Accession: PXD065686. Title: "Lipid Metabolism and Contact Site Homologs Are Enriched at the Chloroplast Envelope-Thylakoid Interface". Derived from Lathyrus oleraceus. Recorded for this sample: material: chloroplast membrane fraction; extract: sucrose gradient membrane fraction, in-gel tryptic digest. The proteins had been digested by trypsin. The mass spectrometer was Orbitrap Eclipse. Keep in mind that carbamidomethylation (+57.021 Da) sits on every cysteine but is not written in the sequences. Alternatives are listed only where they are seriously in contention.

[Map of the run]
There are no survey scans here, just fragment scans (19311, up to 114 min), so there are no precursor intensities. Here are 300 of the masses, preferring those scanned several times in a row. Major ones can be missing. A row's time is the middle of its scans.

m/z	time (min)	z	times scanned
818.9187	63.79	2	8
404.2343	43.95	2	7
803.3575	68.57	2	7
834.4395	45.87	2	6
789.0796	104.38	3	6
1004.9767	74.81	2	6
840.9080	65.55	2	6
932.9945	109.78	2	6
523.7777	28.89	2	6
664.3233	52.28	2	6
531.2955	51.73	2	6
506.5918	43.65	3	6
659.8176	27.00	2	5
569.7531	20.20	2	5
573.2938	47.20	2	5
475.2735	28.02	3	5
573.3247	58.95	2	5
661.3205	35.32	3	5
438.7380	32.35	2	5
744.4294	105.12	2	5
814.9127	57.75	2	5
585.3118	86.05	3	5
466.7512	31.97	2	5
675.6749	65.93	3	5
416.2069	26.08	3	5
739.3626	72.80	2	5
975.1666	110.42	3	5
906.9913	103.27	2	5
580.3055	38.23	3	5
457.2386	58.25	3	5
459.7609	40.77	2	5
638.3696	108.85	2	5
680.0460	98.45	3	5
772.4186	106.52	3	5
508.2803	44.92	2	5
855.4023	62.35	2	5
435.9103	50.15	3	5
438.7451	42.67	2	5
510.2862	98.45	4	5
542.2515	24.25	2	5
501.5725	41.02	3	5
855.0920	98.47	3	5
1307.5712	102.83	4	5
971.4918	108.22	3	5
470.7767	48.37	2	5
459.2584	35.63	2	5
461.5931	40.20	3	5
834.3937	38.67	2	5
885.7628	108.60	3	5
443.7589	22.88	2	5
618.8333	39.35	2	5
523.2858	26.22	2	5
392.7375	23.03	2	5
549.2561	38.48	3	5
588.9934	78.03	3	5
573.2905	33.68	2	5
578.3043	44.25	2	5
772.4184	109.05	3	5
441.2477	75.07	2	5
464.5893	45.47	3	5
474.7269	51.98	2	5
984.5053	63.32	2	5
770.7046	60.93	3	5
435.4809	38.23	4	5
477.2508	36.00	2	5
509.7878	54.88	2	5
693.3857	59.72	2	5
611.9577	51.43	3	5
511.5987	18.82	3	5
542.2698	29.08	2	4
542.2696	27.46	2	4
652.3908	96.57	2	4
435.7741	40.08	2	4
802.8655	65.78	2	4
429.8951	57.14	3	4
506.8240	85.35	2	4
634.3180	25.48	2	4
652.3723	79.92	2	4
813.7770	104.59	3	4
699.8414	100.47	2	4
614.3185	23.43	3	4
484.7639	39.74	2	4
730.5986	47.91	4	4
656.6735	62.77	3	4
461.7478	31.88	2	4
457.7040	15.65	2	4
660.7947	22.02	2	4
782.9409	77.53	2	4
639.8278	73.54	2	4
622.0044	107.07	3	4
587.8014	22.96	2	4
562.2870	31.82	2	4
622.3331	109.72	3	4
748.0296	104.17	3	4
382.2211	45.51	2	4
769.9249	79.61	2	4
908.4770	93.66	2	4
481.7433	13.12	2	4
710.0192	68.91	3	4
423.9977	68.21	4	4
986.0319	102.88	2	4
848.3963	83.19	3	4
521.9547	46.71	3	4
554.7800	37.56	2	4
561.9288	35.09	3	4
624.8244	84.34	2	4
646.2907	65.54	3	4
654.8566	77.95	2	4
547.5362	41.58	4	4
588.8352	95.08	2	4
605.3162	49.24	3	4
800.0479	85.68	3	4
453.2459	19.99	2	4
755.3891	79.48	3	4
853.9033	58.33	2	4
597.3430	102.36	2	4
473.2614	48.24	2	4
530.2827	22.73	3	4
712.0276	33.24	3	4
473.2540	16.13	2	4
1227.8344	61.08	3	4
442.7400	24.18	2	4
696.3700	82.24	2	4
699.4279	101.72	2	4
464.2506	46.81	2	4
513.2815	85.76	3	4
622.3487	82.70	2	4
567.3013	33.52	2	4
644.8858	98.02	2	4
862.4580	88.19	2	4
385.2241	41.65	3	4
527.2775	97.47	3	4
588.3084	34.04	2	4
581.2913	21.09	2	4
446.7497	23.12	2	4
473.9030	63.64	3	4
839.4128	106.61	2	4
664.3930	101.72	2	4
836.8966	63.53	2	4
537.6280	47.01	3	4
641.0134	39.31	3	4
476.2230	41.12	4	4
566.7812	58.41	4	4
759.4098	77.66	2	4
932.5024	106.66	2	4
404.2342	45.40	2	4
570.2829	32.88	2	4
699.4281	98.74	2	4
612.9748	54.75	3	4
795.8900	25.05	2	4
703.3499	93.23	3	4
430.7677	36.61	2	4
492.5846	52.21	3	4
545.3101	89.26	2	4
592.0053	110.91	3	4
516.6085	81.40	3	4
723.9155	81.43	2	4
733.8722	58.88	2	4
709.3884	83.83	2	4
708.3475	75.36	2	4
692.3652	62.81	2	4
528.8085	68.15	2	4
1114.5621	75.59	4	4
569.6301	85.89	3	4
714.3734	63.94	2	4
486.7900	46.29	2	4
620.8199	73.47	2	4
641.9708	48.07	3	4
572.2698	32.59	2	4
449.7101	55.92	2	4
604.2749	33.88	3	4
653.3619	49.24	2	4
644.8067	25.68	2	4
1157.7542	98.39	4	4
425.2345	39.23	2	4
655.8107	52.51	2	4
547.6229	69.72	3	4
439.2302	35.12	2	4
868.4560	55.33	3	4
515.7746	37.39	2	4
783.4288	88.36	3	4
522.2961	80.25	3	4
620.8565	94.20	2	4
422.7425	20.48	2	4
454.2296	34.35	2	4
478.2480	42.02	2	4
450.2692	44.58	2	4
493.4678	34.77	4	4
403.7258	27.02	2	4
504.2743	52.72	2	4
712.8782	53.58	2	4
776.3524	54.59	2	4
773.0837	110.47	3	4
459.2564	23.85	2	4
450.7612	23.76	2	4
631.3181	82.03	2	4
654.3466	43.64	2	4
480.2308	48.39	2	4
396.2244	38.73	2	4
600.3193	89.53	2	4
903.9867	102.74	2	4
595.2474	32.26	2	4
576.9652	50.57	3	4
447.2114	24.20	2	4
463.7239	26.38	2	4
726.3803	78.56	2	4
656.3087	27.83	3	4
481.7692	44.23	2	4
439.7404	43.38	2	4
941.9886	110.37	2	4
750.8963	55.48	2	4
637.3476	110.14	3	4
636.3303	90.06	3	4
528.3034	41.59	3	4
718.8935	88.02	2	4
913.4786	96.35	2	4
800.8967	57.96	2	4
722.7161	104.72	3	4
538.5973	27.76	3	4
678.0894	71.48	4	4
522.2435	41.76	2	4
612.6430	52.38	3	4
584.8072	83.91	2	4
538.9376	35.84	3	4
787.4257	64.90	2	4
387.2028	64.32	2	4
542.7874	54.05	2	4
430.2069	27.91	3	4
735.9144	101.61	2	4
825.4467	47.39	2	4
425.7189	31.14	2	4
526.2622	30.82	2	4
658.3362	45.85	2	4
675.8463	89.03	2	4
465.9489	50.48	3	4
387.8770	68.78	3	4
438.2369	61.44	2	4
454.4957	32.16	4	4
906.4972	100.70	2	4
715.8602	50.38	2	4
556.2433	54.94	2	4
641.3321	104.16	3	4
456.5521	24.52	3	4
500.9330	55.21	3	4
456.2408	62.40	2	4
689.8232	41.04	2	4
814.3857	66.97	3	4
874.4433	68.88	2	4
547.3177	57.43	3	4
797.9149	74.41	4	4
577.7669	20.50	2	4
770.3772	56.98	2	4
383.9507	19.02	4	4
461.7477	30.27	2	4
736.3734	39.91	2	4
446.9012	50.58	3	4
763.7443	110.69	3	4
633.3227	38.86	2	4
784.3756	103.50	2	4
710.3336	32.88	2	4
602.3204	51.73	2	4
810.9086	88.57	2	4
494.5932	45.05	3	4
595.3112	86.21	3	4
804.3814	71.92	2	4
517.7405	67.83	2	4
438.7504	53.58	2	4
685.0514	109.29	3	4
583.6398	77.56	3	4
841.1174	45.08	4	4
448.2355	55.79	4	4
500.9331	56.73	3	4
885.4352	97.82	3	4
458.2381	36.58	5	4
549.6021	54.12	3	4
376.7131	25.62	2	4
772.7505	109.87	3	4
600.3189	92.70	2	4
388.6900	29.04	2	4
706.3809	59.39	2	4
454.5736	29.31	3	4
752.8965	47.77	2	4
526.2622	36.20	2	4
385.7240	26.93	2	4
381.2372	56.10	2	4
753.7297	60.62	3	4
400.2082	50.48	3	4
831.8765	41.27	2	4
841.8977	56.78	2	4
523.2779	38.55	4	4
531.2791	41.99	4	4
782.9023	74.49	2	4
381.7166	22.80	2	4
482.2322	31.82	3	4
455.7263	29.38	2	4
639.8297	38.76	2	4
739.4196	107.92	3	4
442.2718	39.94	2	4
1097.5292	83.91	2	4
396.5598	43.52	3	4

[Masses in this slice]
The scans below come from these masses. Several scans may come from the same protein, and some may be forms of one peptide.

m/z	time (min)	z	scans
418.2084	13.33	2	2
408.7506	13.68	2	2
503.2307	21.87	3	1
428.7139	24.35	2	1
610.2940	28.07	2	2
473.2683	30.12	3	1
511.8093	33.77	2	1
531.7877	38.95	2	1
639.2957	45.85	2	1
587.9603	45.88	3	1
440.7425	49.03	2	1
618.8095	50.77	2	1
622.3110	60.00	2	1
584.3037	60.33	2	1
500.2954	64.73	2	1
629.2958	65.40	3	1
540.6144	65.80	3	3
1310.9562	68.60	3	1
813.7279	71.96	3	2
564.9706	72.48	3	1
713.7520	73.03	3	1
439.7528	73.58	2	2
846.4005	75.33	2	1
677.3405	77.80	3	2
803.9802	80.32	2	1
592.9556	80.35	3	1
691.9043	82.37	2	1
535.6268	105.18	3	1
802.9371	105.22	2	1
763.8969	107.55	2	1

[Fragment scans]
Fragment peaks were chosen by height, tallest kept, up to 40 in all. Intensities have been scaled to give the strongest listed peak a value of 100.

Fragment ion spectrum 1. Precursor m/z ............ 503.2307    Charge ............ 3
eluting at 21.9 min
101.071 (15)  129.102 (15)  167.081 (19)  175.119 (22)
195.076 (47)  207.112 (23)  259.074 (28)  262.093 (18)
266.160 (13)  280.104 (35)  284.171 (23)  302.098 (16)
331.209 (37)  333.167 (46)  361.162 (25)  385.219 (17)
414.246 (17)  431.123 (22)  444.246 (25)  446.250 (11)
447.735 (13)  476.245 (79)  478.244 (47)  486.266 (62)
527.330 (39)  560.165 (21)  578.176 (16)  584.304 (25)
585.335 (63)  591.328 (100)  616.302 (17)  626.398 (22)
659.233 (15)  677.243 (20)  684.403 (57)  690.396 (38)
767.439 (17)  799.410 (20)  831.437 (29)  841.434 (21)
Marked peaks: 129.102 [y1-H2O], 259.074 [b2-H2O], 266.160 [y2-H2O], 284.171 [y2], 302.098 [int(GDE)], 385.219 [y3], 431.123 [b4-H2O], 486.266 [y4], 560.165 [b5-H2O], 578.176 [b5], 584.304 [y11-CH4SO²⁺], 585.335 [y5], 616.302 [y11²⁺], 659.233 [b6-H2O], 677.243 [b6], 684.403 [y6], 767.439 [y7-CH4SO], 831.437 [y7]
Call: EM(+15.99)GDEVM(+15.99)VVTTHK
Match probability: 99%
Runners-up: -

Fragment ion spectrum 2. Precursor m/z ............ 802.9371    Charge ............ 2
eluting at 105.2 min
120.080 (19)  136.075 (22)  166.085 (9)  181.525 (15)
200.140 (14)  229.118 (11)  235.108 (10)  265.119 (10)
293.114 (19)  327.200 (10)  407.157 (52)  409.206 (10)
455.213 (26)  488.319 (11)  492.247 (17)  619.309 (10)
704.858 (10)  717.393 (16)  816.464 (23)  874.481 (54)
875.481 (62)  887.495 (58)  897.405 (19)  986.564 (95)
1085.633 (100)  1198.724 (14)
Marked peaks: 136.075 [imm. Y], 229.118 [int(DI)], 265.119 [a2], 293.114 [b2], 407.157 [b3], 488.319 [y4], 619.309 [b5], 717.393 [y6], 816.464 [y7], 887.495 [y8], 986.564 [y9], 1085.633 [y10], 1198.724 [y11]
Call: YENIVVAVNDILSR
Match probability: 99%
Runners-up: -

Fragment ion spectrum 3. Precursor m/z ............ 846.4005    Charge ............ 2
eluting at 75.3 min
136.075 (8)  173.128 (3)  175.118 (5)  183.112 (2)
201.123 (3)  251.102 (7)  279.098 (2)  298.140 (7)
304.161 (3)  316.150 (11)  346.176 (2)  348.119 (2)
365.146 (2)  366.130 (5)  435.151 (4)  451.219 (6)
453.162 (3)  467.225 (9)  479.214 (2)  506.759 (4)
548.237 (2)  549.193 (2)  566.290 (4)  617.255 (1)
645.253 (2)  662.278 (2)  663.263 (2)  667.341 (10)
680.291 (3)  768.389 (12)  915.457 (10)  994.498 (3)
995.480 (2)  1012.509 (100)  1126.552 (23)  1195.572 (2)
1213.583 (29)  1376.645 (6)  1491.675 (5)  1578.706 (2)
Marked peaks: 136.075 [imm. Y], 173.128 [a2], 175.118 [y1], 183.112 [b2-H2O], 201.123 [b2], 251.102 [int(YS)], 279.098 [int(DY)], 298.140 [b3-H2O], 304.161 [y2], 316.150 [b3], 346.176 [int(PFT)], 348.119 [int(SDY-H2O)], 365.146 [int(YSN)], 366.130 [int(SDY)], 451.219 [a4], 453.162 [int(SDYS)], 467.225 [y3], 479.214 [b4], 506.759 [y8²⁺], 548.237 [b5-H2O], 566.290 [y4], 662.278 [b6-H2O], 663.263 [b6-NH3], 667.341 [y5], 680.291 [b6], 768.389 [y6], 915.457 [y7], 994.498 [y8-H2O], 995.480 [y8-NH3], 1012.509 [y8], 1126.552 [y9], 1195.572 [y10-H2O], 1213.583 [y10], 1376.645 [y11], 1491.675 [y12], 1578.706 [y13]
Call: ISDYSNPFTTVYER
Match probability: 99%
Runners-up: -

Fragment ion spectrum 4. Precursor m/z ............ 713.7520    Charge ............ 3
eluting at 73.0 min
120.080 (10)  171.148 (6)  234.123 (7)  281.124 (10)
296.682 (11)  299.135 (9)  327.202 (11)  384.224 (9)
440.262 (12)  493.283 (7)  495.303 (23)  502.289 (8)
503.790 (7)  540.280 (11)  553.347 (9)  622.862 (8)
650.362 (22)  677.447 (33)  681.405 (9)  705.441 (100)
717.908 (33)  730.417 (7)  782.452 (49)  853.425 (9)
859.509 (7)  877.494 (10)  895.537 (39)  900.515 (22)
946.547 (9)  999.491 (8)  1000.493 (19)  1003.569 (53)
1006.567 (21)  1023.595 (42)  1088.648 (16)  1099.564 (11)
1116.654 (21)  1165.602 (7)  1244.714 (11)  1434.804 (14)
Marked peaks: 296.682 [b6²⁺], 299.135 [int(PGSG)], 440.262 [y4], 493.283 [b11-H2O²⁺], 495.303 [b5], 502.289 [b11²⁺], 503.790 [y9-NH3²⁺], 540.280 [int(PGSGIQ)], 553.347 [y5], 622.862 [b13²⁺], 677.447 [a7], 681.405 [y6], 705.441 [b7], 717.908 [y14²⁺], 782.452 [y7], 859.509 [b9], 895.537 [y8], 946.547 [b10], 1003.569 [b11], 1006.567 [y9-NH3], 1023.595 [y9], 1116.654 [b12], 1244.714 [b13], 1434.804 [y14]
Call: AGRPIPIPGSGIQITQLGHVK
Match probability: 99%
Runners-up: -

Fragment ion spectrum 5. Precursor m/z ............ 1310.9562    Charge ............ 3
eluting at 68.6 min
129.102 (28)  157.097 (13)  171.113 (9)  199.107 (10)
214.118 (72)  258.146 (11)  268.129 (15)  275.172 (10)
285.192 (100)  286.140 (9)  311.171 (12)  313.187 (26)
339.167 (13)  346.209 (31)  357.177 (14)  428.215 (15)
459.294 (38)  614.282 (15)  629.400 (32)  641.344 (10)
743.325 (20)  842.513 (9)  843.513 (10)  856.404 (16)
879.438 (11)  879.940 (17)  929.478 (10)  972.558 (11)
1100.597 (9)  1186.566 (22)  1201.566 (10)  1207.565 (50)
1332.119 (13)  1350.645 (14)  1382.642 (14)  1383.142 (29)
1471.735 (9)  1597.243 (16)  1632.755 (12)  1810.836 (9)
Marked peaks: 129.102 [a2], 157.097 [b2], 214.118 [b3], 258.146 [y2-NH3], 268.129 [int(PTS-H2O)], 275.172 [y2], 285.192 [a4], 286.140 [int(PTS)], 311.171 [int(GGVP)], 313.187 [b4], 346.209 [y3], 357.177 [int(PTSA)], 428.215 [int(PTSAA)], 459.294 [y4], 629.400 [y6], 842.513 [y8], 879.438 [y16²⁺], 879.940 [y16²⁺+i], 1100.597 [y10]
Call: VGGVPTSAAGEEITTQNEM(+15.99)GEVGNDENKEENVGILAQK
Match probability: 90%
Runners-up: -

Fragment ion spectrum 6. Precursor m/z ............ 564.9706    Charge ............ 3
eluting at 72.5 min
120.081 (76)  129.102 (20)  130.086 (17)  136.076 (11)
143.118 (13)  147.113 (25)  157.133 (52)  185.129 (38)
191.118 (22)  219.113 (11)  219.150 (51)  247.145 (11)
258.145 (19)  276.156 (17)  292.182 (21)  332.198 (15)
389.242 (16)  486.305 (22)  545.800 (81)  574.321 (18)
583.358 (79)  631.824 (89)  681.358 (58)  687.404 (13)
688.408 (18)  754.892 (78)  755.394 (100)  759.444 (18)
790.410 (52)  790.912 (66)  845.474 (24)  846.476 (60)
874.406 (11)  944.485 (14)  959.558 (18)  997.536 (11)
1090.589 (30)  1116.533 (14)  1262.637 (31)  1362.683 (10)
Marked peaks: 120.081 [imm. F], 129.102 [y1-H2O], 130.086 [y1-NH3], 136.076 [imm. Y], 147.113 [y1], 157.133 [a2], 185.129 [b2], 191.118 [int(AF-CO)], 219.113 [int(AF)], 219.150 [int(FV-CO)], 247.145 [int(FV)], 258.145 [y2-H2O], 276.156 [y2], 332.198 [b3], 389.242 [y3], 545.800 [y9²⁺], 631.824 [y11²⁺], 681.358 [y12²⁺], 754.892 [y13²⁺], 755.394 [y13²⁺+i], 790.410 [y14²⁺], 790.912 [y14²⁺+i], 1090.589 [y9], 1262.637 [y11]
Call: IAFVGDGPYRVELEK
Match probability: 99%
Runners-up: -

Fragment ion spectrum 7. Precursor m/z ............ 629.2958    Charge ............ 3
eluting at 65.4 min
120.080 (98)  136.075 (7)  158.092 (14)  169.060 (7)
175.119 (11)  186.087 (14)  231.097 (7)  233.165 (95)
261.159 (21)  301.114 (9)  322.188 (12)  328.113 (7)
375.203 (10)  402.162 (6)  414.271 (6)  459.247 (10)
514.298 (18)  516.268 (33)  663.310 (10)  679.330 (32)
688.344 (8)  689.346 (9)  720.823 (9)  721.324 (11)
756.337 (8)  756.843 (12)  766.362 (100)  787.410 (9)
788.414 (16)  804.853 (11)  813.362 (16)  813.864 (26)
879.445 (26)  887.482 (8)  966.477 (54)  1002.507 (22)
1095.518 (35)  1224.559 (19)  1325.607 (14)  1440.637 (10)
Marked peaks: 120.080 [imm. F], 136.075 [imm. Y], 158.092 [y1-NH3], 175.119 [y1], 186.087 [int(NA)], 231.097 [int(TE)], 233.165 [a2], 261.159 [b2], 301.114 [int(NAD)], 322.188 [y2], 375.203 [b3], 402.162 [int(NADT)], 459.247 [y3], 516.268 [y4], 663.310 [y11²⁺], 679.330 [y5], 720.823 [y12²⁺], 721.324 [y12²⁺+i], 756.337 [y13²⁺], 756.843 [y13²⁺+i], 766.362 [y6], 804.853 [y14-NH3²⁺], 813.362 [y14²⁺], 813.864 [y14²⁺+i], 879.445 [y7], 966.477 [y8], 1095.518 [y9], 1224.559 [y10], 1325.607 [y11], 1440.637 [y12]
Call: FLNADTEESISYGHFR
Match probability: 99%
Runners-up: -

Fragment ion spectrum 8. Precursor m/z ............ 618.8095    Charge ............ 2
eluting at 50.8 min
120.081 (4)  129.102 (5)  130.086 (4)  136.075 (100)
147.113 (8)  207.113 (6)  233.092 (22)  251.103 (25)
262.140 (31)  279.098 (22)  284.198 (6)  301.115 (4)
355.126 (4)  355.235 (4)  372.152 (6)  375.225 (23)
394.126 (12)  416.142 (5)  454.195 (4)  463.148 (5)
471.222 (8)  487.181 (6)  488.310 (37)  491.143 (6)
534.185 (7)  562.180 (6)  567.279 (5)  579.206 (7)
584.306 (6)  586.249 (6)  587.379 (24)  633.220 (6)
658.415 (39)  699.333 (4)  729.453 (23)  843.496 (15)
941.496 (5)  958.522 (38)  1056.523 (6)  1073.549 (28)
Marked peaks: 129.102 [y1-H2O], 130.086 [y1-NH3], 136.075 [imm. Y], 147.113 [y1], 251.103 [a2], 262.140 [y2], 279.098 [b2], 284.198 [int(AVL)], 301.115 [int(DNA)], 355.235 [int(AAVL)], 372.152 [int(DNAA)], 375.225 [y3], 394.126 [b3], 416.142 [int(DDNA)], 488.310 [y4], 491.143 [b4-NH3], 562.180 [b5-NH3], 579.206 [b5], 587.379 [y5], 633.220 [b6-NH3], 658.415 [y6], 729.453 [y7], 843.496 [y8], 941.496 [y9-NH3], 958.522 [y9], 1056.523 [y10-NH3], 1073.549 [y10]
Call: YDDNAAVLIDK
Match probability: 99%
Runners-up: -

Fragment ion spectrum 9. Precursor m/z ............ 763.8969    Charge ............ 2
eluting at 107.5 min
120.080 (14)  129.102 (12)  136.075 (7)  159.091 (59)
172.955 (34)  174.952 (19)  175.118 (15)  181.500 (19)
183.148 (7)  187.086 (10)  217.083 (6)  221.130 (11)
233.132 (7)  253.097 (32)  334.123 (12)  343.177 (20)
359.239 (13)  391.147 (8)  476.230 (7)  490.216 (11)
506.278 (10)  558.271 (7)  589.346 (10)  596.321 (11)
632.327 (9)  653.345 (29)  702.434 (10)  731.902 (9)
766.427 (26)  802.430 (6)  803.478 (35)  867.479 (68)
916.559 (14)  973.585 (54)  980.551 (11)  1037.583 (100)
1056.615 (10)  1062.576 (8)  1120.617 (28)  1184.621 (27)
Marked peaks: 120.080 [imm. F], 129.102 [a2], 159.091 [imm. W], 175.118 [y1], 334.123 [int(WM(+15.99))], 343.177 [b3], 359.239 [y3], 391.147 [int(WM(+15.99)G)], 490.216 [b4], 506.278 [y4], 589.346 [y5-CH4SO], 596.321 [b6-CH4SO], 653.345 [y5], 702.434 [y6-CH4SO], 731.902 [p-CH4SO²⁺], 766.427 [y6], 803.478 [y7-CH4SO], 867.479 [y7], 916.559 [y8-CH4SO], 973.585 [y9-CH4SO], 980.551 [y8], 1037.583 [y9], 1120.617 [y10-CH4SO], 1184.621 [y10]
Call: GVWM(+15.99)GLTLFM(+15.99)ALR
Match probability: 99%
Runners-up: -

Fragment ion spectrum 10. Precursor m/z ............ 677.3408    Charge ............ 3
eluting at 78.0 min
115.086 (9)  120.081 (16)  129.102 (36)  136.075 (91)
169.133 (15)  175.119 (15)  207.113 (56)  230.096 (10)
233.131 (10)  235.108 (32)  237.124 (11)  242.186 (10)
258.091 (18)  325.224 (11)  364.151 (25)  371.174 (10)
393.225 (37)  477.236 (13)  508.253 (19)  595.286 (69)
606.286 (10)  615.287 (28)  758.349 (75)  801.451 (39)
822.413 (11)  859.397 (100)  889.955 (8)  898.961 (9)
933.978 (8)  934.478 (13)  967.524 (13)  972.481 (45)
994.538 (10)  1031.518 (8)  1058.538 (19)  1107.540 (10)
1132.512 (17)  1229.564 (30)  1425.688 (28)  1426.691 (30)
Marked peaks: 120.081 [imm. F], 136.075 [imm. Y], 175.119 [y1], 207.113 [a2], 230.096 [int(PC-CO)], 235.108 [b2], 242.186 [int(LK)], 258.091 [int(PC)], 325.224 [int(KPV)], 364.151 [b3], 371.174 [int(PCL)], 393.225 [y3], 477.236 [b4], 508.253 [y4], 595.286 [y5], 606.286 [y10-H2O²⁺], 615.287 [y10²⁺], 758.349 [y6], 801.451 [b7], 859.397 [y7], 933.978 [y16²⁺], 934.478 [y16²⁺+i], 972.481 [y8], 1058.538 [b9], 1132.512 [y9], 1229.564 [y10], 1425.688 [y12], 1426.691 [y12+i]
Call: YAELKPVPCLTYSDAFR
Match probability: 99%
Runners-up: -

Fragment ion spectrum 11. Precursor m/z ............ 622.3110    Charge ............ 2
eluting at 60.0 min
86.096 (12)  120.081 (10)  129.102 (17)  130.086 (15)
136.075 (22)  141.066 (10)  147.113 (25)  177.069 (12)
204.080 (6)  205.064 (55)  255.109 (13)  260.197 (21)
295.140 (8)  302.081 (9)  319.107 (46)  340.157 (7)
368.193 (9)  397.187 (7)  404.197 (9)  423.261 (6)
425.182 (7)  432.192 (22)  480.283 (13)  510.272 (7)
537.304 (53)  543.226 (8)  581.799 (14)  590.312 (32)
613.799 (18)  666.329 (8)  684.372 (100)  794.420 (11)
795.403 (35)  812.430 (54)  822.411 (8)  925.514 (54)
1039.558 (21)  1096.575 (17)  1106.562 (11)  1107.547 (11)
Marked peaks: 86.096 [imm. L/I], 120.081 [imm. F], 129.102 [y1-H2O], 130.086 [y1-NH3], 136.075 [imm. Y], 141.066 [b2-CH4SO], 147.113 [y1], 177.069 [a2], 205.064 [b2], 255.109 [b3-CH4SO], 260.197 [y2], 302.081 [b3-NH3], 319.107 [b3], 368.193 [b4-CH4SO], 404.197 [a4], 423.261 [y3], 425.182 [int(FGGY)], 432.192 [b4], 480.283 [y4], 537.304 [y5], 543.226 [b5-NH3], 590.312 [p-CH4SO²⁺], 613.799 [p-NH3²⁺], 684.372 [y6], 795.403 [y7-NH3], 812.430 [y7], 925.514 [y8], 1039.558 [y9], 1096.575 [y10]
Call: M(+15.99)GNLQFGGYIK
Match probability: 99%
Runners-up: -

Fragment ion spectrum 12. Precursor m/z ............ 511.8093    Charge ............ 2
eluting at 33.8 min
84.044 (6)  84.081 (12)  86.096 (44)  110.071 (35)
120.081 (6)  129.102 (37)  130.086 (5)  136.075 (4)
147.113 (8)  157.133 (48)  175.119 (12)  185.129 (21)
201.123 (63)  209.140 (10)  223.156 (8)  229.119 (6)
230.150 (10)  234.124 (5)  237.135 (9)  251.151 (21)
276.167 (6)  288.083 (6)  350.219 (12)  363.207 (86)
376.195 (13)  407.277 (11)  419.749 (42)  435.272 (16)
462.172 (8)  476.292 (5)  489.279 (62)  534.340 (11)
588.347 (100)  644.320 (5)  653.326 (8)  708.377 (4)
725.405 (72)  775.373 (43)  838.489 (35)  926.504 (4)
Marked peaks: 86.096 [imm. L/I], 110.071 [imm. H], 157.133 [a2], 175.119 [y1], 185.129 [b2], 201.123 [int(LS)], 209.140 [int(HV-CO)], 223.156 [int(LH-CO)], 237.135 [int(HV)], 251.151 [int(LH)], 350.219 [int(LHV)], 363.207 [y6²⁺], 376.195 [y3], 407.277 [a4], 419.749 [y7²⁺], 435.272 [b4], 476.292 [y8²⁺], 489.279 [y4], 534.340 [b5], 588.347 [y5], 708.377 [y6-NH3], 725.405 [y6], 838.489 [y7]
Call: AILHVLSNR
Match probability: 99%
Runners-up: -

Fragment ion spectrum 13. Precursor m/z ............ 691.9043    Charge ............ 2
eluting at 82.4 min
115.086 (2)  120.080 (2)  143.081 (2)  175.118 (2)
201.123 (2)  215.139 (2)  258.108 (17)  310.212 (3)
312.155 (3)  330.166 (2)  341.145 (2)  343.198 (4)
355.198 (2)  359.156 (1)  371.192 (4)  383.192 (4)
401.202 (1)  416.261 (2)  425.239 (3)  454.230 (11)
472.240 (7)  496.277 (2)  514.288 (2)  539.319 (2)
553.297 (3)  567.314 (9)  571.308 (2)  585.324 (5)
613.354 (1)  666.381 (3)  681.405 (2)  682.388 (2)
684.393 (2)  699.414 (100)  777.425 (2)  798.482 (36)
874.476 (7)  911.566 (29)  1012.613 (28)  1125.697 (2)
Marked peaks: 115.086 [a2], 143.081 [b2], 175.118 [y1], 215.139 [int(LT)], 258.108 [b3], 310.212 [int(LVP)], 312.155 [int(DLT-H2O)], 330.166 [int(DLT)], 343.198 [a4], 355.198 [int(PSVA)], 371.192 [b4], 401.202 [int(ADLT)], 416.261 [y4], 454.230 [b5-H2O], 472.240 [b5], 567.314 [b6-H2O], 585.324 [b6], 666.381 [b7-H2O], 681.405 [y7-H2O], 682.388 [y7-NH3], 684.393 [b7], 699.414 [y7], 798.482 [y8], 911.566 [y9], 1012.613 [y10], 1125.697 [y11]
Call: AADLTLVPSVAIGR
Match probability: 99%
Runners-up: -

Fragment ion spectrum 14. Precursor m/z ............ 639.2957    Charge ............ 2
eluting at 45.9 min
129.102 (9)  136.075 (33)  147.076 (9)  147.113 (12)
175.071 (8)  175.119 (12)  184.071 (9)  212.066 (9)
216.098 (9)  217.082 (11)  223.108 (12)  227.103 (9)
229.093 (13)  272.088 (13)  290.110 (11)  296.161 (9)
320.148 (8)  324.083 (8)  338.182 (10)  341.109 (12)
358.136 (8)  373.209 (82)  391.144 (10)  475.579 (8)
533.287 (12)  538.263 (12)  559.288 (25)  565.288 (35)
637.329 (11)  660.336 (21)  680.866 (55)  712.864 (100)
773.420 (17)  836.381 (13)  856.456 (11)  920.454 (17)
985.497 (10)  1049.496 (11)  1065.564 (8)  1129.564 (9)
Marked peaks: 129.102 [y1-H2O], 147.113 [y1], 212.066 [b2-NH3], 229.093 [b2], 341.109 [b3-NH3], 358.136 [b3], 373.209 [y3], 559.288 [y4], 660.336 [y5], 773.420 [y6], 856.456 [y7-CH4SO], 920.454 [y7], 985.497 [y8-CH4SO], 1049.496 [y8]
Call: NNEM(+15.99)LTWPEK
Match probability: 99%
Runners-up: -

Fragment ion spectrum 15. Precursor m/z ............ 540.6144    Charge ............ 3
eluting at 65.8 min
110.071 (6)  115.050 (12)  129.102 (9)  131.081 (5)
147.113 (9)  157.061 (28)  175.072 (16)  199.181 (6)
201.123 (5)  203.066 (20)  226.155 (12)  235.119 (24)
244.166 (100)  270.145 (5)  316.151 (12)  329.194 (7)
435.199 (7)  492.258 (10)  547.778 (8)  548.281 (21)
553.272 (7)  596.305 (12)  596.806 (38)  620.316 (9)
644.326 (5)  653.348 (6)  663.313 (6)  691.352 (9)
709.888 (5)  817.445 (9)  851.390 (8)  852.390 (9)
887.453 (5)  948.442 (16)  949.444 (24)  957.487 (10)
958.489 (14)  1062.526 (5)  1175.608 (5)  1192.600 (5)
Marked peaks: 110.071 [imm. H], 129.102 [y1-H2O], 147.113 [y1], 175.072 [a2], 203.066 [b2], 235.119 [int(PH)], 244.166 [y2], 316.151 [b3], 435.199 [int(PHAE)], 547.778 [y10²⁺], 548.281 [int(PHAEI)], 596.305 [y11²⁺], 644.326 [y6], 663.313 [int(PHAEID)], 957.487 [y9]
Call: SDLLPHAEIDAVDPK
Match probability: 99%
Runners-up: -
Probably co-isolated: KPLTTFELAQYGPR [z=3] - 226.155 [b2], 329.194 [y3], 492.258 [y4], 620.316 [y5], 691.352 [y6], 817.445 [b7]

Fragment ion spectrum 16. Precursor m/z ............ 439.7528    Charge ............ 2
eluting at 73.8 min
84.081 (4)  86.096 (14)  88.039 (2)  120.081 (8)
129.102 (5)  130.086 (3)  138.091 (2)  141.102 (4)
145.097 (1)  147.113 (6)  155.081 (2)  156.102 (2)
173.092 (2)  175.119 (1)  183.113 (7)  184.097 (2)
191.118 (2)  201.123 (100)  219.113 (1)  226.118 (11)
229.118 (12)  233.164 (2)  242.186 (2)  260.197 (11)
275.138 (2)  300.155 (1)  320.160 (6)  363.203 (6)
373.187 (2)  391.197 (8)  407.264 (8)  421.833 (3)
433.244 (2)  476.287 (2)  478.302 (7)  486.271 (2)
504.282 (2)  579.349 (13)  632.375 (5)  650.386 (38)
Marked peaks: 84.081 [imm. K-NH3], 86.096 [imm. L/I], 88.039 [a1], 120.081 [imm. F], 129.102 [y1-H2O], 130.086 [y1-NH3], 145.097 [int(AT-CO)], 147.113 [y1], 155.081 [int(AT-H2O)], 173.092 [int(AT)], 191.118 [int(AF-CO)], 201.123 [a2], 219.113 [int(AF)], 229.118 [b2], 242.186 [y2-H2O], 260.197 [y2], 300.155 [b3], 320.160 [int(TAF)], 391.197 [int(ATAF)], 407.264 [y3], 433.244 [int(TAFL)], 478.302 [y4], 579.349 [y5], 632.375 [y6-H2O], 650.386 [y6]
Call: DLATAFLK
Match probability: 99%
Runners-up: -

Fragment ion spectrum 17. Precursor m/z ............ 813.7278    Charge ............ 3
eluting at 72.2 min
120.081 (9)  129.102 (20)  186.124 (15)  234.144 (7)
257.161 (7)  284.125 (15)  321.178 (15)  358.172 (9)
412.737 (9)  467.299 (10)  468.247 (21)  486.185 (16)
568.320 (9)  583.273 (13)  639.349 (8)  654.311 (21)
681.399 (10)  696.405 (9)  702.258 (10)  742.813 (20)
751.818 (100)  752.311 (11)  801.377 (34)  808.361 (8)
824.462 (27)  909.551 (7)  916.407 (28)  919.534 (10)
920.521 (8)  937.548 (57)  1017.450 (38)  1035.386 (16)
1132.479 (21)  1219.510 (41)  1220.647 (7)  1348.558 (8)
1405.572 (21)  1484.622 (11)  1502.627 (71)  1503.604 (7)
Marked peaks: 120.081 [b3-H2O²⁺], 129.102 [y1-H2O], 186.124 [b2], 234.144 [y2], 257.161 [b3], 284.125 [int(PGE)], 321.178 [y3], 358.172 [int(TQQ)], 412.737 [b8²⁺], 467.299 [b5], 468.247 [y4], 486.185 [int(PGESD)], 583.273 [y5], 654.311 [y6], 696.405 [b7], 742.813 [y14-H2O²⁺], 751.818 [y14²⁺], 801.377 [y7], 808.361 [y15²⁺], 824.462 [b8], 909.551 [a9], 916.407 [y8], 919.534 [b9-H2O], 920.521 [b9-NH3], 937.548 [b9], 1017.450 [y9], 1132.479 [y10], 1219.510 [y11], 1348.558 [y12], 1405.572 [y13], 1484.622 [y14-H2O], 1502.627 [y14]
Call: GKAPITQQLPGESDTDFADFSSK
Match probability: 99%
Runners-up: -

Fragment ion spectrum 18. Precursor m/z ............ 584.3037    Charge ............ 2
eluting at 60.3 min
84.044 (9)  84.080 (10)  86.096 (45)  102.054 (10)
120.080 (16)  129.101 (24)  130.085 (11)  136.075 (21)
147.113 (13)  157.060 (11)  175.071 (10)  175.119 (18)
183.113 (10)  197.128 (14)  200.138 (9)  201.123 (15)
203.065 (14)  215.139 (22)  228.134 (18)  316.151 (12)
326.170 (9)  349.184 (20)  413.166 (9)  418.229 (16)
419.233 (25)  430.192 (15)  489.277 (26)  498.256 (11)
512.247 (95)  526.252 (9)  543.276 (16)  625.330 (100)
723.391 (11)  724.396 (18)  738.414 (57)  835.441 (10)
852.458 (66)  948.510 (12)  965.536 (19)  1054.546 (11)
Marked peaks: 86.096 [imm. L/I], 136.075 [imm. Y], 175.071 [a2], 175.119 [y1], 200.138 [int(LN-CO)], 203.065 [b2], 228.134 [int(LN)], 316.151 [b3], 349.184 [y3], 413.166 [b4-NH3], 430.192 [b4], 512.247 [y4], 526.252 [b5-NH3], 543.276 [b5], 625.330 [y5], 738.414 [y6], 852.458 [y7], 948.510 [y8-NH3], 965.536 [y8]
Call: SDLNLLYSSR
Match probability: 99%
Runners-up: -

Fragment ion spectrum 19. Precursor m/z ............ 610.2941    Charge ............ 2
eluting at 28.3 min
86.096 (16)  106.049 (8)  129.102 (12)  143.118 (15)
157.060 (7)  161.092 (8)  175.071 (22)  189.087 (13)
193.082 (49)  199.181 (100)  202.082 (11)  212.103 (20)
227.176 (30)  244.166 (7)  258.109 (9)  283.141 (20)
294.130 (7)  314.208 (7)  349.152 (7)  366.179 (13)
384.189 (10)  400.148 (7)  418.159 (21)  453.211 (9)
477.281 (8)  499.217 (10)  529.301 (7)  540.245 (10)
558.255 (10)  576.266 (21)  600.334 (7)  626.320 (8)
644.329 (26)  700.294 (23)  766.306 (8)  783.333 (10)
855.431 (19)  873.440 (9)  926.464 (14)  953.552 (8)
Marked peaks: 86.096 [imm. L/I], 106.049 [y1], 161.092 [int(TS-CO)], 175.071 [y2-H2O], 189.087 [int(TS)], 193.082 [y2], 199.181 [a2], 202.082 [int(SN)], 212.103 [int(PN)], 227.176 [b2], 283.141 [int(PNA)], 294.130 [y3], 314.208 [b3], 384.189 [int(PNAT)], 418.159 [int(SNTD)], 529.301 [b5], 558.255 [y6-H2O], 576.266 [y6], 626.320 [b6-H2O], 644.329 [b6], 855.431 [b8], 926.464 [b9]
Call: LISNTDPNATSS
Match probability: 99%
Runners-up: -

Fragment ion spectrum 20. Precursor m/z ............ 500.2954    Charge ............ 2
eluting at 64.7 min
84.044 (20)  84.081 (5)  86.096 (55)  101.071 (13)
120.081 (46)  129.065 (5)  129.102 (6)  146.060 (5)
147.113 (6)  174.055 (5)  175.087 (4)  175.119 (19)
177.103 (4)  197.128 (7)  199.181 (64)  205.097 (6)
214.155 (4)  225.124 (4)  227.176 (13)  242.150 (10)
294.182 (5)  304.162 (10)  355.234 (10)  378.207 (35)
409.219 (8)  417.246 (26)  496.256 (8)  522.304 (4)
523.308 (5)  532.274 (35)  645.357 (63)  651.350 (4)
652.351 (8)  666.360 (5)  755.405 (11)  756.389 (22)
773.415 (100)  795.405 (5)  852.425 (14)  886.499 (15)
Marked peaks: 84.044 [imm. E-H2O], 86.096 [imm. L/I], 101.071 [imm. Q], 175.119 [y1], 199.181 [a2], 214.155 [int(LQ-CO)], 227.176 [b2], 242.150 [int(LQ)], 304.162 [y2], 355.234 [b3], 378.207 [y6-H2O²⁺], 417.246 [y3], 532.274 [y4], 645.357 [y5], 755.405 [y6-H2O], 756.389 [y6-NH3], 773.415 [y6], 886.499 [y7]
Call: LLQLDIER
Match probability: 99%
Runners-up: -

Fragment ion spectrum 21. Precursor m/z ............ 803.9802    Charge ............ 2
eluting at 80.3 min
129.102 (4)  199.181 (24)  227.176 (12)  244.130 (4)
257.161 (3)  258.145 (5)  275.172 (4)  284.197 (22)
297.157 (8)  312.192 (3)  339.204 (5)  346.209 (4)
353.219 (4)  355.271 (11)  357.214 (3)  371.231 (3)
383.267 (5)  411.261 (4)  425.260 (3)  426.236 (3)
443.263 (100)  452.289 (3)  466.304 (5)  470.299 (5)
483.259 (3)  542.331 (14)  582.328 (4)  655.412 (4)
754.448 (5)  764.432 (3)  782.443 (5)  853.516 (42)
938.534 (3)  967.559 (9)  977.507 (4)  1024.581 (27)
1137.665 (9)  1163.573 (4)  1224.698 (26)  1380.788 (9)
Marked peaks: 129.102 [y1-H2O], 199.181 [a2], 227.176 [b2], 244.130 [int(GVS)], 257.161 [y2-H2O], 258.145 [y2-NH3], 275.172 [y2], 284.197 [b3], 297.157 [int(PAQ)], 312.192 [int(PTL)], 346.209 [y3], 355.271 [a4], 357.214 [int(IGVS)], 383.267 [b4], 411.261 [int(PTLV)], 426.236 [y4-NH3], 443.263 [y4], 452.289 [b5-H2O], 470.299 [b5], 542.331 [y5], 655.412 [y6], 754.448 [b8], 853.516 [y8], 967.559 [y9], 1024.581 [y10], 1137.665 [y11], 1224.698 [y12], 1380.788 [y14]
Call: LIGVSLGNPTLVPAQK
Match probability: 99%
Runners-up: -

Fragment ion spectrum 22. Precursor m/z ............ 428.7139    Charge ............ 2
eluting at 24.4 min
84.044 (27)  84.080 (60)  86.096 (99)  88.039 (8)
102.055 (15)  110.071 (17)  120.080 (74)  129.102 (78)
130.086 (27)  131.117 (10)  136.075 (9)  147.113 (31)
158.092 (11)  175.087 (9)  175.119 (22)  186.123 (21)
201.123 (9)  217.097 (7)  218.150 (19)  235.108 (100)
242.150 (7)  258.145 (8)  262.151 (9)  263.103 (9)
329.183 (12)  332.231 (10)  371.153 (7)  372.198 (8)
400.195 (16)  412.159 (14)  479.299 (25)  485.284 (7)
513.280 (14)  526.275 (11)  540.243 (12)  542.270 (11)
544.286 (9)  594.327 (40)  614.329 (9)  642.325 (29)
Marked peaks: 84.080 [imm. K-NH3], 88.039 [a1], 120.080 [imm. F], 129.102 [y1-H2O], 130.086 [y1-NH3], 147.113 [y1], 235.108 [a2], 263.103 [b2], 332.231 [y3], 479.299 [y4], 594.327 [y5]
Call: DFDFGKK
Match probability: 95%
Runners-up: -

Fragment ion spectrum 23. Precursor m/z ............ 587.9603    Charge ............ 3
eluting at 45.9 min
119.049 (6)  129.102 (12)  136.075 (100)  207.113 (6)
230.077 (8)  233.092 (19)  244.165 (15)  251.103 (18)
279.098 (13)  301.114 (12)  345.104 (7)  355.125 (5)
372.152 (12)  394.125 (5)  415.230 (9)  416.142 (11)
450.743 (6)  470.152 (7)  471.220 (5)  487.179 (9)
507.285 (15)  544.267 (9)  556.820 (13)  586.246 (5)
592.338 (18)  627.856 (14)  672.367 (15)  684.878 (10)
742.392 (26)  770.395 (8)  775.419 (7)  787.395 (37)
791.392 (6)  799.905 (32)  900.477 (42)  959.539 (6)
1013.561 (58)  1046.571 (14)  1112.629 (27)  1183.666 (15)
Compared with scan 8, this peptide measures about 525.25 Da heavier. Shared peaks include scan 8's b2 and b3. Moved by the same mass: that scan's y1 to 672.367 (y6 here), y2 to 787.395 (y7 here), y3 to 900.477 (y8 here), y4 to 1013.561 (y9 here), y5 to 1112.629 (y10 here).
Marked peaks: 129.102 [y1-H2O], 136.075 [imm. Y], 230.077 [int(DN)], 244.165 [y2], 251.103 [a2], 279.098 [b2], 301.114 [int(DNA)], 345.104 [int(DDN)], 372.152 [int(DNAA)], 394.125 [b3], 415.230 [y4], 416.142 [int(DDNA)], 450.743 [y8²⁺], 507.285 [y9²⁺], 544.267 [y5], 556.820 [y10²⁺], 592.338 [y11²⁺], 627.856 [y12²⁺], 672.367 [y6], 684.878 [y13²⁺], 742.392 [y14²⁺], 787.395 [y7], 791.392 [y15-NH3²⁺], 799.905 [y15²⁺], 900.477 [y8], 1013.561 [y9], 1112.629 [y10], 1183.666 [y11]
Call: YDDNAAVLIDKEGNPK
Match probability: 99%
Runners-up: -

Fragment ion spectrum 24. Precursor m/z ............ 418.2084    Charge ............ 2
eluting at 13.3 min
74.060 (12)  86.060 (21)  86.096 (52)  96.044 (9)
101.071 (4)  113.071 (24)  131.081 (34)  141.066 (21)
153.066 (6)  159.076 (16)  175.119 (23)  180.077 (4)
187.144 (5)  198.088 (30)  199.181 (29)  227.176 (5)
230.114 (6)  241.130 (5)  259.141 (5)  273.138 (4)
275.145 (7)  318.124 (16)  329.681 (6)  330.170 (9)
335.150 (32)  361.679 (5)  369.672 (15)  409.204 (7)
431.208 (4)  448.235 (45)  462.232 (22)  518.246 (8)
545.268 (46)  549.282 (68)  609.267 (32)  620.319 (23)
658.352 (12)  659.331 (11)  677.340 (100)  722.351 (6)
Marked peaks: 74.060 [imm. T], 86.096 [imm. L/I], 131.081 [a2], 141.066 [b2-H2O], 159.076 [b2], 175.119 [y1], 198.088 [b3-H2O], 230.114 [int(TGA)], 275.145 [y4²⁺], 318.124 [y2-NH3], 330.170 [y6-H2O²⁺], 335.150 [y2], 409.204 [p-H2O²⁺], 431.208 [y3-NH3], 448.235 [y3], 549.282 [y4], 620.319 [y5], 659.331 [y6-H2O], 677.340 [y6]
Call: GTGATLCR
Match probability: 99%
Runners-up: -

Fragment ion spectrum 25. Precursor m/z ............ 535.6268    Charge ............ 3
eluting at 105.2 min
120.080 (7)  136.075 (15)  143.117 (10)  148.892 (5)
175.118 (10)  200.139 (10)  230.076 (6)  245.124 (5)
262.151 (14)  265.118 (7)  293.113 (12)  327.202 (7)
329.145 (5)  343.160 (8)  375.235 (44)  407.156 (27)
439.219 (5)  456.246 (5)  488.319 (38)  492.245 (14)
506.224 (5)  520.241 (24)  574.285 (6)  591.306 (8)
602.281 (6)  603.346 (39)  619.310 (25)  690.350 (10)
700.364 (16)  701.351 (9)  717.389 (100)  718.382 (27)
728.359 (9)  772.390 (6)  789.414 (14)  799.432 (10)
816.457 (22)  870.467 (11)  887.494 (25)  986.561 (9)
The same neutral mass as scan 2, in a different charge state and at about the same time. The peaks in common include scan 2's b2, b3, b5, y4, y6, y7, y8 and y9.
Marked peaks: 136.075 [imm. Y], 175.118 [y1], 230.076 [int(ND)], 245.124 [y2-NH3], 262.151 [y2], 265.118 [a2], 293.113 [b2], 327.202 [int(NIV)], 329.145 [int(VND)], 343.160 [int(NDI)], 375.235 [y3], 407.156 [b3], 456.246 [int(ENIV)], 488.319 [y4], 492.245 [a4], 520.241 [b4], 602.281 [b5-NH3], 603.346 [y5], 619.310 [b5], 700.364 [b6-H2O], 701.351 [b6-NH3], 717.389 [y6], 718.382 [b6], 772.390 [b7-NH3], 789.414 [b7], 799.432 [y7-NH3], 816.457 [y7], 870.467 [b8-H2O], 887.494 [y8], 986.561 [y9]
Call: YENIVVAVNDILSR
Match probability: 99%
Runners-up: -

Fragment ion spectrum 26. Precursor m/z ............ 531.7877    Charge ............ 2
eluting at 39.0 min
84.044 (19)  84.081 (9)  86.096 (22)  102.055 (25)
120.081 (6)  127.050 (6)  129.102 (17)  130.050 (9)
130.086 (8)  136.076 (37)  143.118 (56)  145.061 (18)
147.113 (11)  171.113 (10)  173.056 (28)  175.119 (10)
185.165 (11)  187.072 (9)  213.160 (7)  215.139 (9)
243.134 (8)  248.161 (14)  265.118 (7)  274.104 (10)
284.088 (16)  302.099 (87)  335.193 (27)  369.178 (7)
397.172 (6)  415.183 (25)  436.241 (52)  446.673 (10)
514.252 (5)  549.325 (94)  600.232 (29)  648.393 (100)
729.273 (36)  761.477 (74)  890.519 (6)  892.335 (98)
Marked peaks: 84.044 [imm. E-H2O], 84.081 [imm. K-NH3], 86.096 [imm. L/I], 102.055 [imm. E], 129.102 [y1-H2O], 130.086 [y1-NH3], 145.061 [a2], 147.113 [y1], 173.056 [b2], 185.165 [int(LV-CO)], 187.072 [int(GE)], 213.160 [int(LV)], 215.139 [int(IT)], 243.134 [int(EL)], 248.161 [y2], 274.104 [a3], 284.088 [b3-H2O], 302.099 [b3], 335.193 [y3], 397.172 [b4-H2O], 415.183 [b4], 436.241 [y4], 514.252 [b5], 549.325 [y5], 648.393 [y6], 761.477 [y7], 890.519 [y8]
Call: DGELVITSTK
Match probability: 99%
Runners-up: -

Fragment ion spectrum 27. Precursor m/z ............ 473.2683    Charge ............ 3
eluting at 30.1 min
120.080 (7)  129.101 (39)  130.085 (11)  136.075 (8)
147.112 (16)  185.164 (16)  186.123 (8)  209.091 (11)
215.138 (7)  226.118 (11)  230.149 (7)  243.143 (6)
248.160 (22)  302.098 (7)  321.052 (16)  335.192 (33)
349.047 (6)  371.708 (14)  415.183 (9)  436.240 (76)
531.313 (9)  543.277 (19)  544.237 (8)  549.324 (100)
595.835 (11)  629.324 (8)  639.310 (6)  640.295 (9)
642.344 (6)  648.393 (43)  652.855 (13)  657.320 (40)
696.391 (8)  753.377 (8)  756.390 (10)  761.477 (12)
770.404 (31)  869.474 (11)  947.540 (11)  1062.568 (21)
Against scan 26, this peptide measures about 355.22 Da heavier. The peaks in common include scan 26's y1, y2, y3, y4, y5, y6 and y7. Moved by the same mass: scan 26's b3 to 657.320 (b6 here), b4 to 770.404 (b7 here), b5 to 869.474 (b8 here).
Marked peaks: 129.101 [y1-H2O], 130.085 [y1-NH3], 147.112 [y1], 215.138 [int(IT)], 230.149 [y2-H2O], 243.143 [int(NK)], 248.160 [y2], 302.098 [int(DGE)], 335.192 [y3], 415.183 [int(DGEL)], 436.240 [y4], 531.313 [y5-H2O], 549.324 [y5], 595.835 [y11²⁺], 629.324 [a6], 639.310 [b6-H2O], 640.295 [b6-NH3], 648.393 [y6], 652.855 [y12²⁺], 657.320 [b6], 753.377 [b7-NH3], 761.477 [y7], 770.404 [b7], 869.474 [b8], 947.540 [y9], 1062.568 [y10]
Call: INKDGELVITSTK
Match probability: 99%
Runners-up: -

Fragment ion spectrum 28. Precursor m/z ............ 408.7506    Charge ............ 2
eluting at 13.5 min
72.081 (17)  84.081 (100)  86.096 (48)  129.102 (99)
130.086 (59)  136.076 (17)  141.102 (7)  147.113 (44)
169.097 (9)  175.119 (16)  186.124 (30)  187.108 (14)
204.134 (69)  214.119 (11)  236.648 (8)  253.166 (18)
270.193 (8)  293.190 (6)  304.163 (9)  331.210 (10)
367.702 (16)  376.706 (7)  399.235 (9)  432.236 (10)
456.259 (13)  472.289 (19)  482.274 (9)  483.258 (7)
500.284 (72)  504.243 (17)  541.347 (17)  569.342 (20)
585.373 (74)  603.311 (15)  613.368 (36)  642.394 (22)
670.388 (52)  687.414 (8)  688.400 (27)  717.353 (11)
Marked peaks: 84.081 [imm. K-NH3], 86.096 [imm. L/I], 129.102 [y1-H2O], 130.086 [y1-NH3], 147.113 [y1], 186.124 [y2-H2O], 187.108 [y2-NH3], 204.134 [y2], 253.166 [b2-NH3], 270.193 [b2], 399.235 [b3], 472.289 [a4], 482.274 [b4-H2O], 483.258 [b4-NH3], 500.284 [b4], 585.373 [a5], 613.368 [b5], 642.394 [a6], 670.388 [b6]
Call: LRETIGK
Match probability: 99%
Runners-up: -

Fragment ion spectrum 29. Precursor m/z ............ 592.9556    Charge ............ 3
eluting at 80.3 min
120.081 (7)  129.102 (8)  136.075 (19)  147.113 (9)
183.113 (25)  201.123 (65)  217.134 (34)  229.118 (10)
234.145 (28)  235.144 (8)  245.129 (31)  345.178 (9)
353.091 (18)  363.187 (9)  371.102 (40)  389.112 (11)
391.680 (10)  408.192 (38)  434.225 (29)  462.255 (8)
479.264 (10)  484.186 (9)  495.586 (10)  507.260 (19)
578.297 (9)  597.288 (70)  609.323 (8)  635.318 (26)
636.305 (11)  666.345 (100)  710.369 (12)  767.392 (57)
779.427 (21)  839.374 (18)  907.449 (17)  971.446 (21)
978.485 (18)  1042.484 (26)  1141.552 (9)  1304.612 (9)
Marked peaks: 120.081 [imm. F], 129.102 [y1-H2O], 136.075 [imm. Y], 147.113 [y1], 201.123 [a2], 217.134 [int(PF-CO)], 229.118 [b2], 234.145 [y2], 245.129 [int(PF)], 345.178 [y3-H2O], 363.187 [y3], 408.192 [int(PFY)], 434.225 [y4], 507.260 [int(VPFY)], 578.297 [int(PFYVA)], 597.288 [y5], 635.318 [int(PFYVAG)], 636.305 [b5], 710.369 [y6], 767.392 [y7], 907.449 [y9-CH4SO], 971.446 [y9], 978.485 [y10-CH4SO], 1042.484 [y10], 1141.552 [y11], 1304.612 [y12]
Call: EVPFYVAGM(+15.99)GLYAESK
Match probability: 99%
Runners-up: -

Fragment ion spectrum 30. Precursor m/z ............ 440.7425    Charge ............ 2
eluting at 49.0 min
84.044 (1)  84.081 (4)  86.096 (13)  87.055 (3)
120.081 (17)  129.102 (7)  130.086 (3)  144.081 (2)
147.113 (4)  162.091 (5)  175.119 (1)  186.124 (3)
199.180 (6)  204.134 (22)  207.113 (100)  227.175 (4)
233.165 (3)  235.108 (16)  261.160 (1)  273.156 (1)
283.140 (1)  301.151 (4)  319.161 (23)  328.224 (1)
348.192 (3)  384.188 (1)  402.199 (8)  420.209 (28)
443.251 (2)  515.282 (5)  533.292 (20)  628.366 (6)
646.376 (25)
Marked peaks: 84.081 [imm. K-NH3], 86.096 [imm. L/I], 120.081 [imm. F], 129.102 [y1-H2O], 130.086 [y1-NH3], 147.113 [y1], 186.124 [y2-H2O], 199.180 [int(LL-CO)], 204.134 [y2], 207.113 [a2], 227.175 [int(LL)], 233.165 [int(FL-CO)], 235.108 [b2], 261.160 [int(FL)], 301.151 [y3-H2O], 319.161 [y3], 328.224 [int(LLT)], 348.192 [b3], 402.199 [y4-H2O], 420.209 [y4], 443.251 [int(LLTN(+0.98))], 515.282 [y5-H2O], 533.292 [y5], 628.366 [y6-H2O], 646.376 [y6]
Call: SFLLTN(+0.98)GK
Match probability: 99%
Runners-up: -

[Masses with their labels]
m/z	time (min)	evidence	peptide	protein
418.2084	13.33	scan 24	GTGATLCR	EF-hand domain-containing protein (A0A9D4WFK9)
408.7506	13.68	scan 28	LRETIGK	Sulfoquinovosyl transferase sqd2 (A0A9D4XY39)
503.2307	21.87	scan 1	EM(+15.99)GDEVM(+15.99)VVTTHK	Sulfoquinovosyl transferase sqd2 (A0A9D4XY39)
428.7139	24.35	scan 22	DFDFGKK	Chloroplast stem-loop binding protein of 41 kDa b (A0A9D4XT18)
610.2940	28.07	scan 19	LISNTDPNATSS	Thylakoid membrane protein slr0575 (A0A9D5BFD0)
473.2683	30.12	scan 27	INKDGELVITSTK	Prokaryotic-type class I peptide chain release factors domain-containing protein (A0A9D5AS68)
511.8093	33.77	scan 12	AILHVLSNR	Protein PLASTID TRANSCRIPTIONALLY ACTIVE 7 (A0A9D5AF15)
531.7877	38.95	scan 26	DGELVITSTK	Prokaryotic-type class I peptide chain release factors domain-containing protein (A0A9D5AS68)
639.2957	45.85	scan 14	NNEM(+15.99)LTWPEK	Phytoene dehydrogenase (A0A9D4WQ12)
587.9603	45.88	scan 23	YDDNAAVLIDKEGNPK	rpl14
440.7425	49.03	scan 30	SFLLTN(+0.98)GK	Phytoene dehydrogenase (A0A9D4WQ12)
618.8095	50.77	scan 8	YDDNAAVLIDK	rpl14
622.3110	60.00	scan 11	M(+15.99)GNLQFGGYIK	Protein DETOXIFICATION (A0A9D4Y6A6)
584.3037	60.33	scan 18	SDLNLLYSSR	a variant or close relative of Glucose-6-phosphate 1-dehydrogenase (A0A9D4Y6P6)
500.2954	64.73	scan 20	LLQLDIER	Protein PLASTID TRANSCRIPTIONALLY ACTIVE 7 (A0A9D5AF15)
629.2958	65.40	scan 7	FLNADTEESISYGHFR	EF-hand domain-containing protein (A0A9D4WFK9)
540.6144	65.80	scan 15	SDLLPHAEIDAVDPK	Chloroplast stem-loop binding protein of 41 kDa b (A0A9D4XT18)
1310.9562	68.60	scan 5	VGGVPTSAAGEEITTQNEM(+15.99)GEVGNDENKEENVGILAQK	EF-hand domain-containing protein (A0A9D4WFK9)
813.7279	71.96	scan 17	GKAPITQQLPGESDTDFADFSSK	Chloroplast stem-loop binding protein of 41 kDa b (A0A9D4XT18)
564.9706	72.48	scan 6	IAFVGDGPYRVELEK	Sulfoquinovosyl transferase sqd2 (A0A9D4XY39)
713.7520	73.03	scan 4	AGRPIPIPGSGIQITQLGHVK	Chloroplast stem-loop binding protein of 41 kDa b (A0A9D4XT18)
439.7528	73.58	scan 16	DLATAFLK	Chloroplast stem-loop binding protein of 41 kDa b (A0A9D4XT18)
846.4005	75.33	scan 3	ISDYSNPFTTVYER	Protein DETOXIFICATION (A0A9D4Y6A6)
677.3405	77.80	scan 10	YAELKPVPCLTYSDAFR	Thylakoid membrane protein slr0575 (A0A9D5BFD0)
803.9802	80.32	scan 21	LIGVSLGNPTLVPAQK	Protein DETOXIFICATION (A0A9D4Y6A6)
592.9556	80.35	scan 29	EVPFYVAGM(+15.99)GLYAESK	EF-hand domain-containing protein (A0A9D4WFK9)
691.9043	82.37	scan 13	AADLTLVPSVAIGR	Sulfoquinovosyl transferase sqd2 (A0A9D4XY39)
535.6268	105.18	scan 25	YENIVVAVNDILSR	PsbQ-like protein 3, chloroplastic (A0A9D5AHS7)
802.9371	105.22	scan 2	YENIVVAVNDILSR	PsbQ-like protein 3, chloroplastic (A0A9D5AHS7)
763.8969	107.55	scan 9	GVWM(+15.99)GLTLFM(+15.99)ALR	Protein DETOXIFICATION (A0A9D4Y6A6)

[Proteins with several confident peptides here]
- Scans 1, 6, 13 and 28: 4 peptides of Sulfoquinovosyl transferase sqd2 (KIW84_034248, A0A9D4XY39). These scans cover residues 134-146, 250-263, 338-352 and 448-454 of its 511 residues.
- Scans 3, 9, 11 and 21: 4 peptides of Protein DETOXIFICATION (KIW84_020029, A0A9D4Y6A6). These scans cover residues 222-235, 269-284, 374-384 and 557-569 of its 598 residues.
- Scans 4, 15, 16, 17 and 22: 5 peptides of Chloroplast stem-loop binding protein of 41 kDa b (KIW84_030679, A0A9D4XT18). These scans cover residues 86-108, 170-184, 231-259 and 306-312 of its 533 residues.
- Scans 5, 7, 24 and 29: 4 peptides of EF-hand domain-containing protein (KIW84_065015, A0A9D4WFK9). These scans cover residues 263-300, 470-485 and 668-691 of its 799 residues.
- Scans 8 and 23: 2 peptides of Large ribosomal subunit protein uL14c (rpl14, D5MAM6). These scans cover residues 79-94 of its 122 residues.
- Scans 10 and 19: 2 peptides of Thylakoid membrane protein slr0575 (KIW84_011567, A0A9D5BFD0). These scans cover residues 183-199 and 311-322 of its 322 residues.
- Scans 12 and 20: 2 peptides of Protein PLASTID TRANSCRIPTIONALLY ACTIVE 7 (KIW84_052356, A0A9D5AF15). These scans cover residues 84-91 and 127-135 of its 165 residues.
- Scans 14 and 30: 2 peptides of Phytoene dehydrogenase (KIW84_052927, A0A9D4WQ12). These scans cover residues 227-236 and 361-368 of its 582 residues.
- Scans 26 and 27: 2 peptides of Prokaryotic-type class I peptide chain release factors domain-containing protein (KIW84_042112, A0A9D5AS68). These scans cover residues 152-164 of its 233 residues.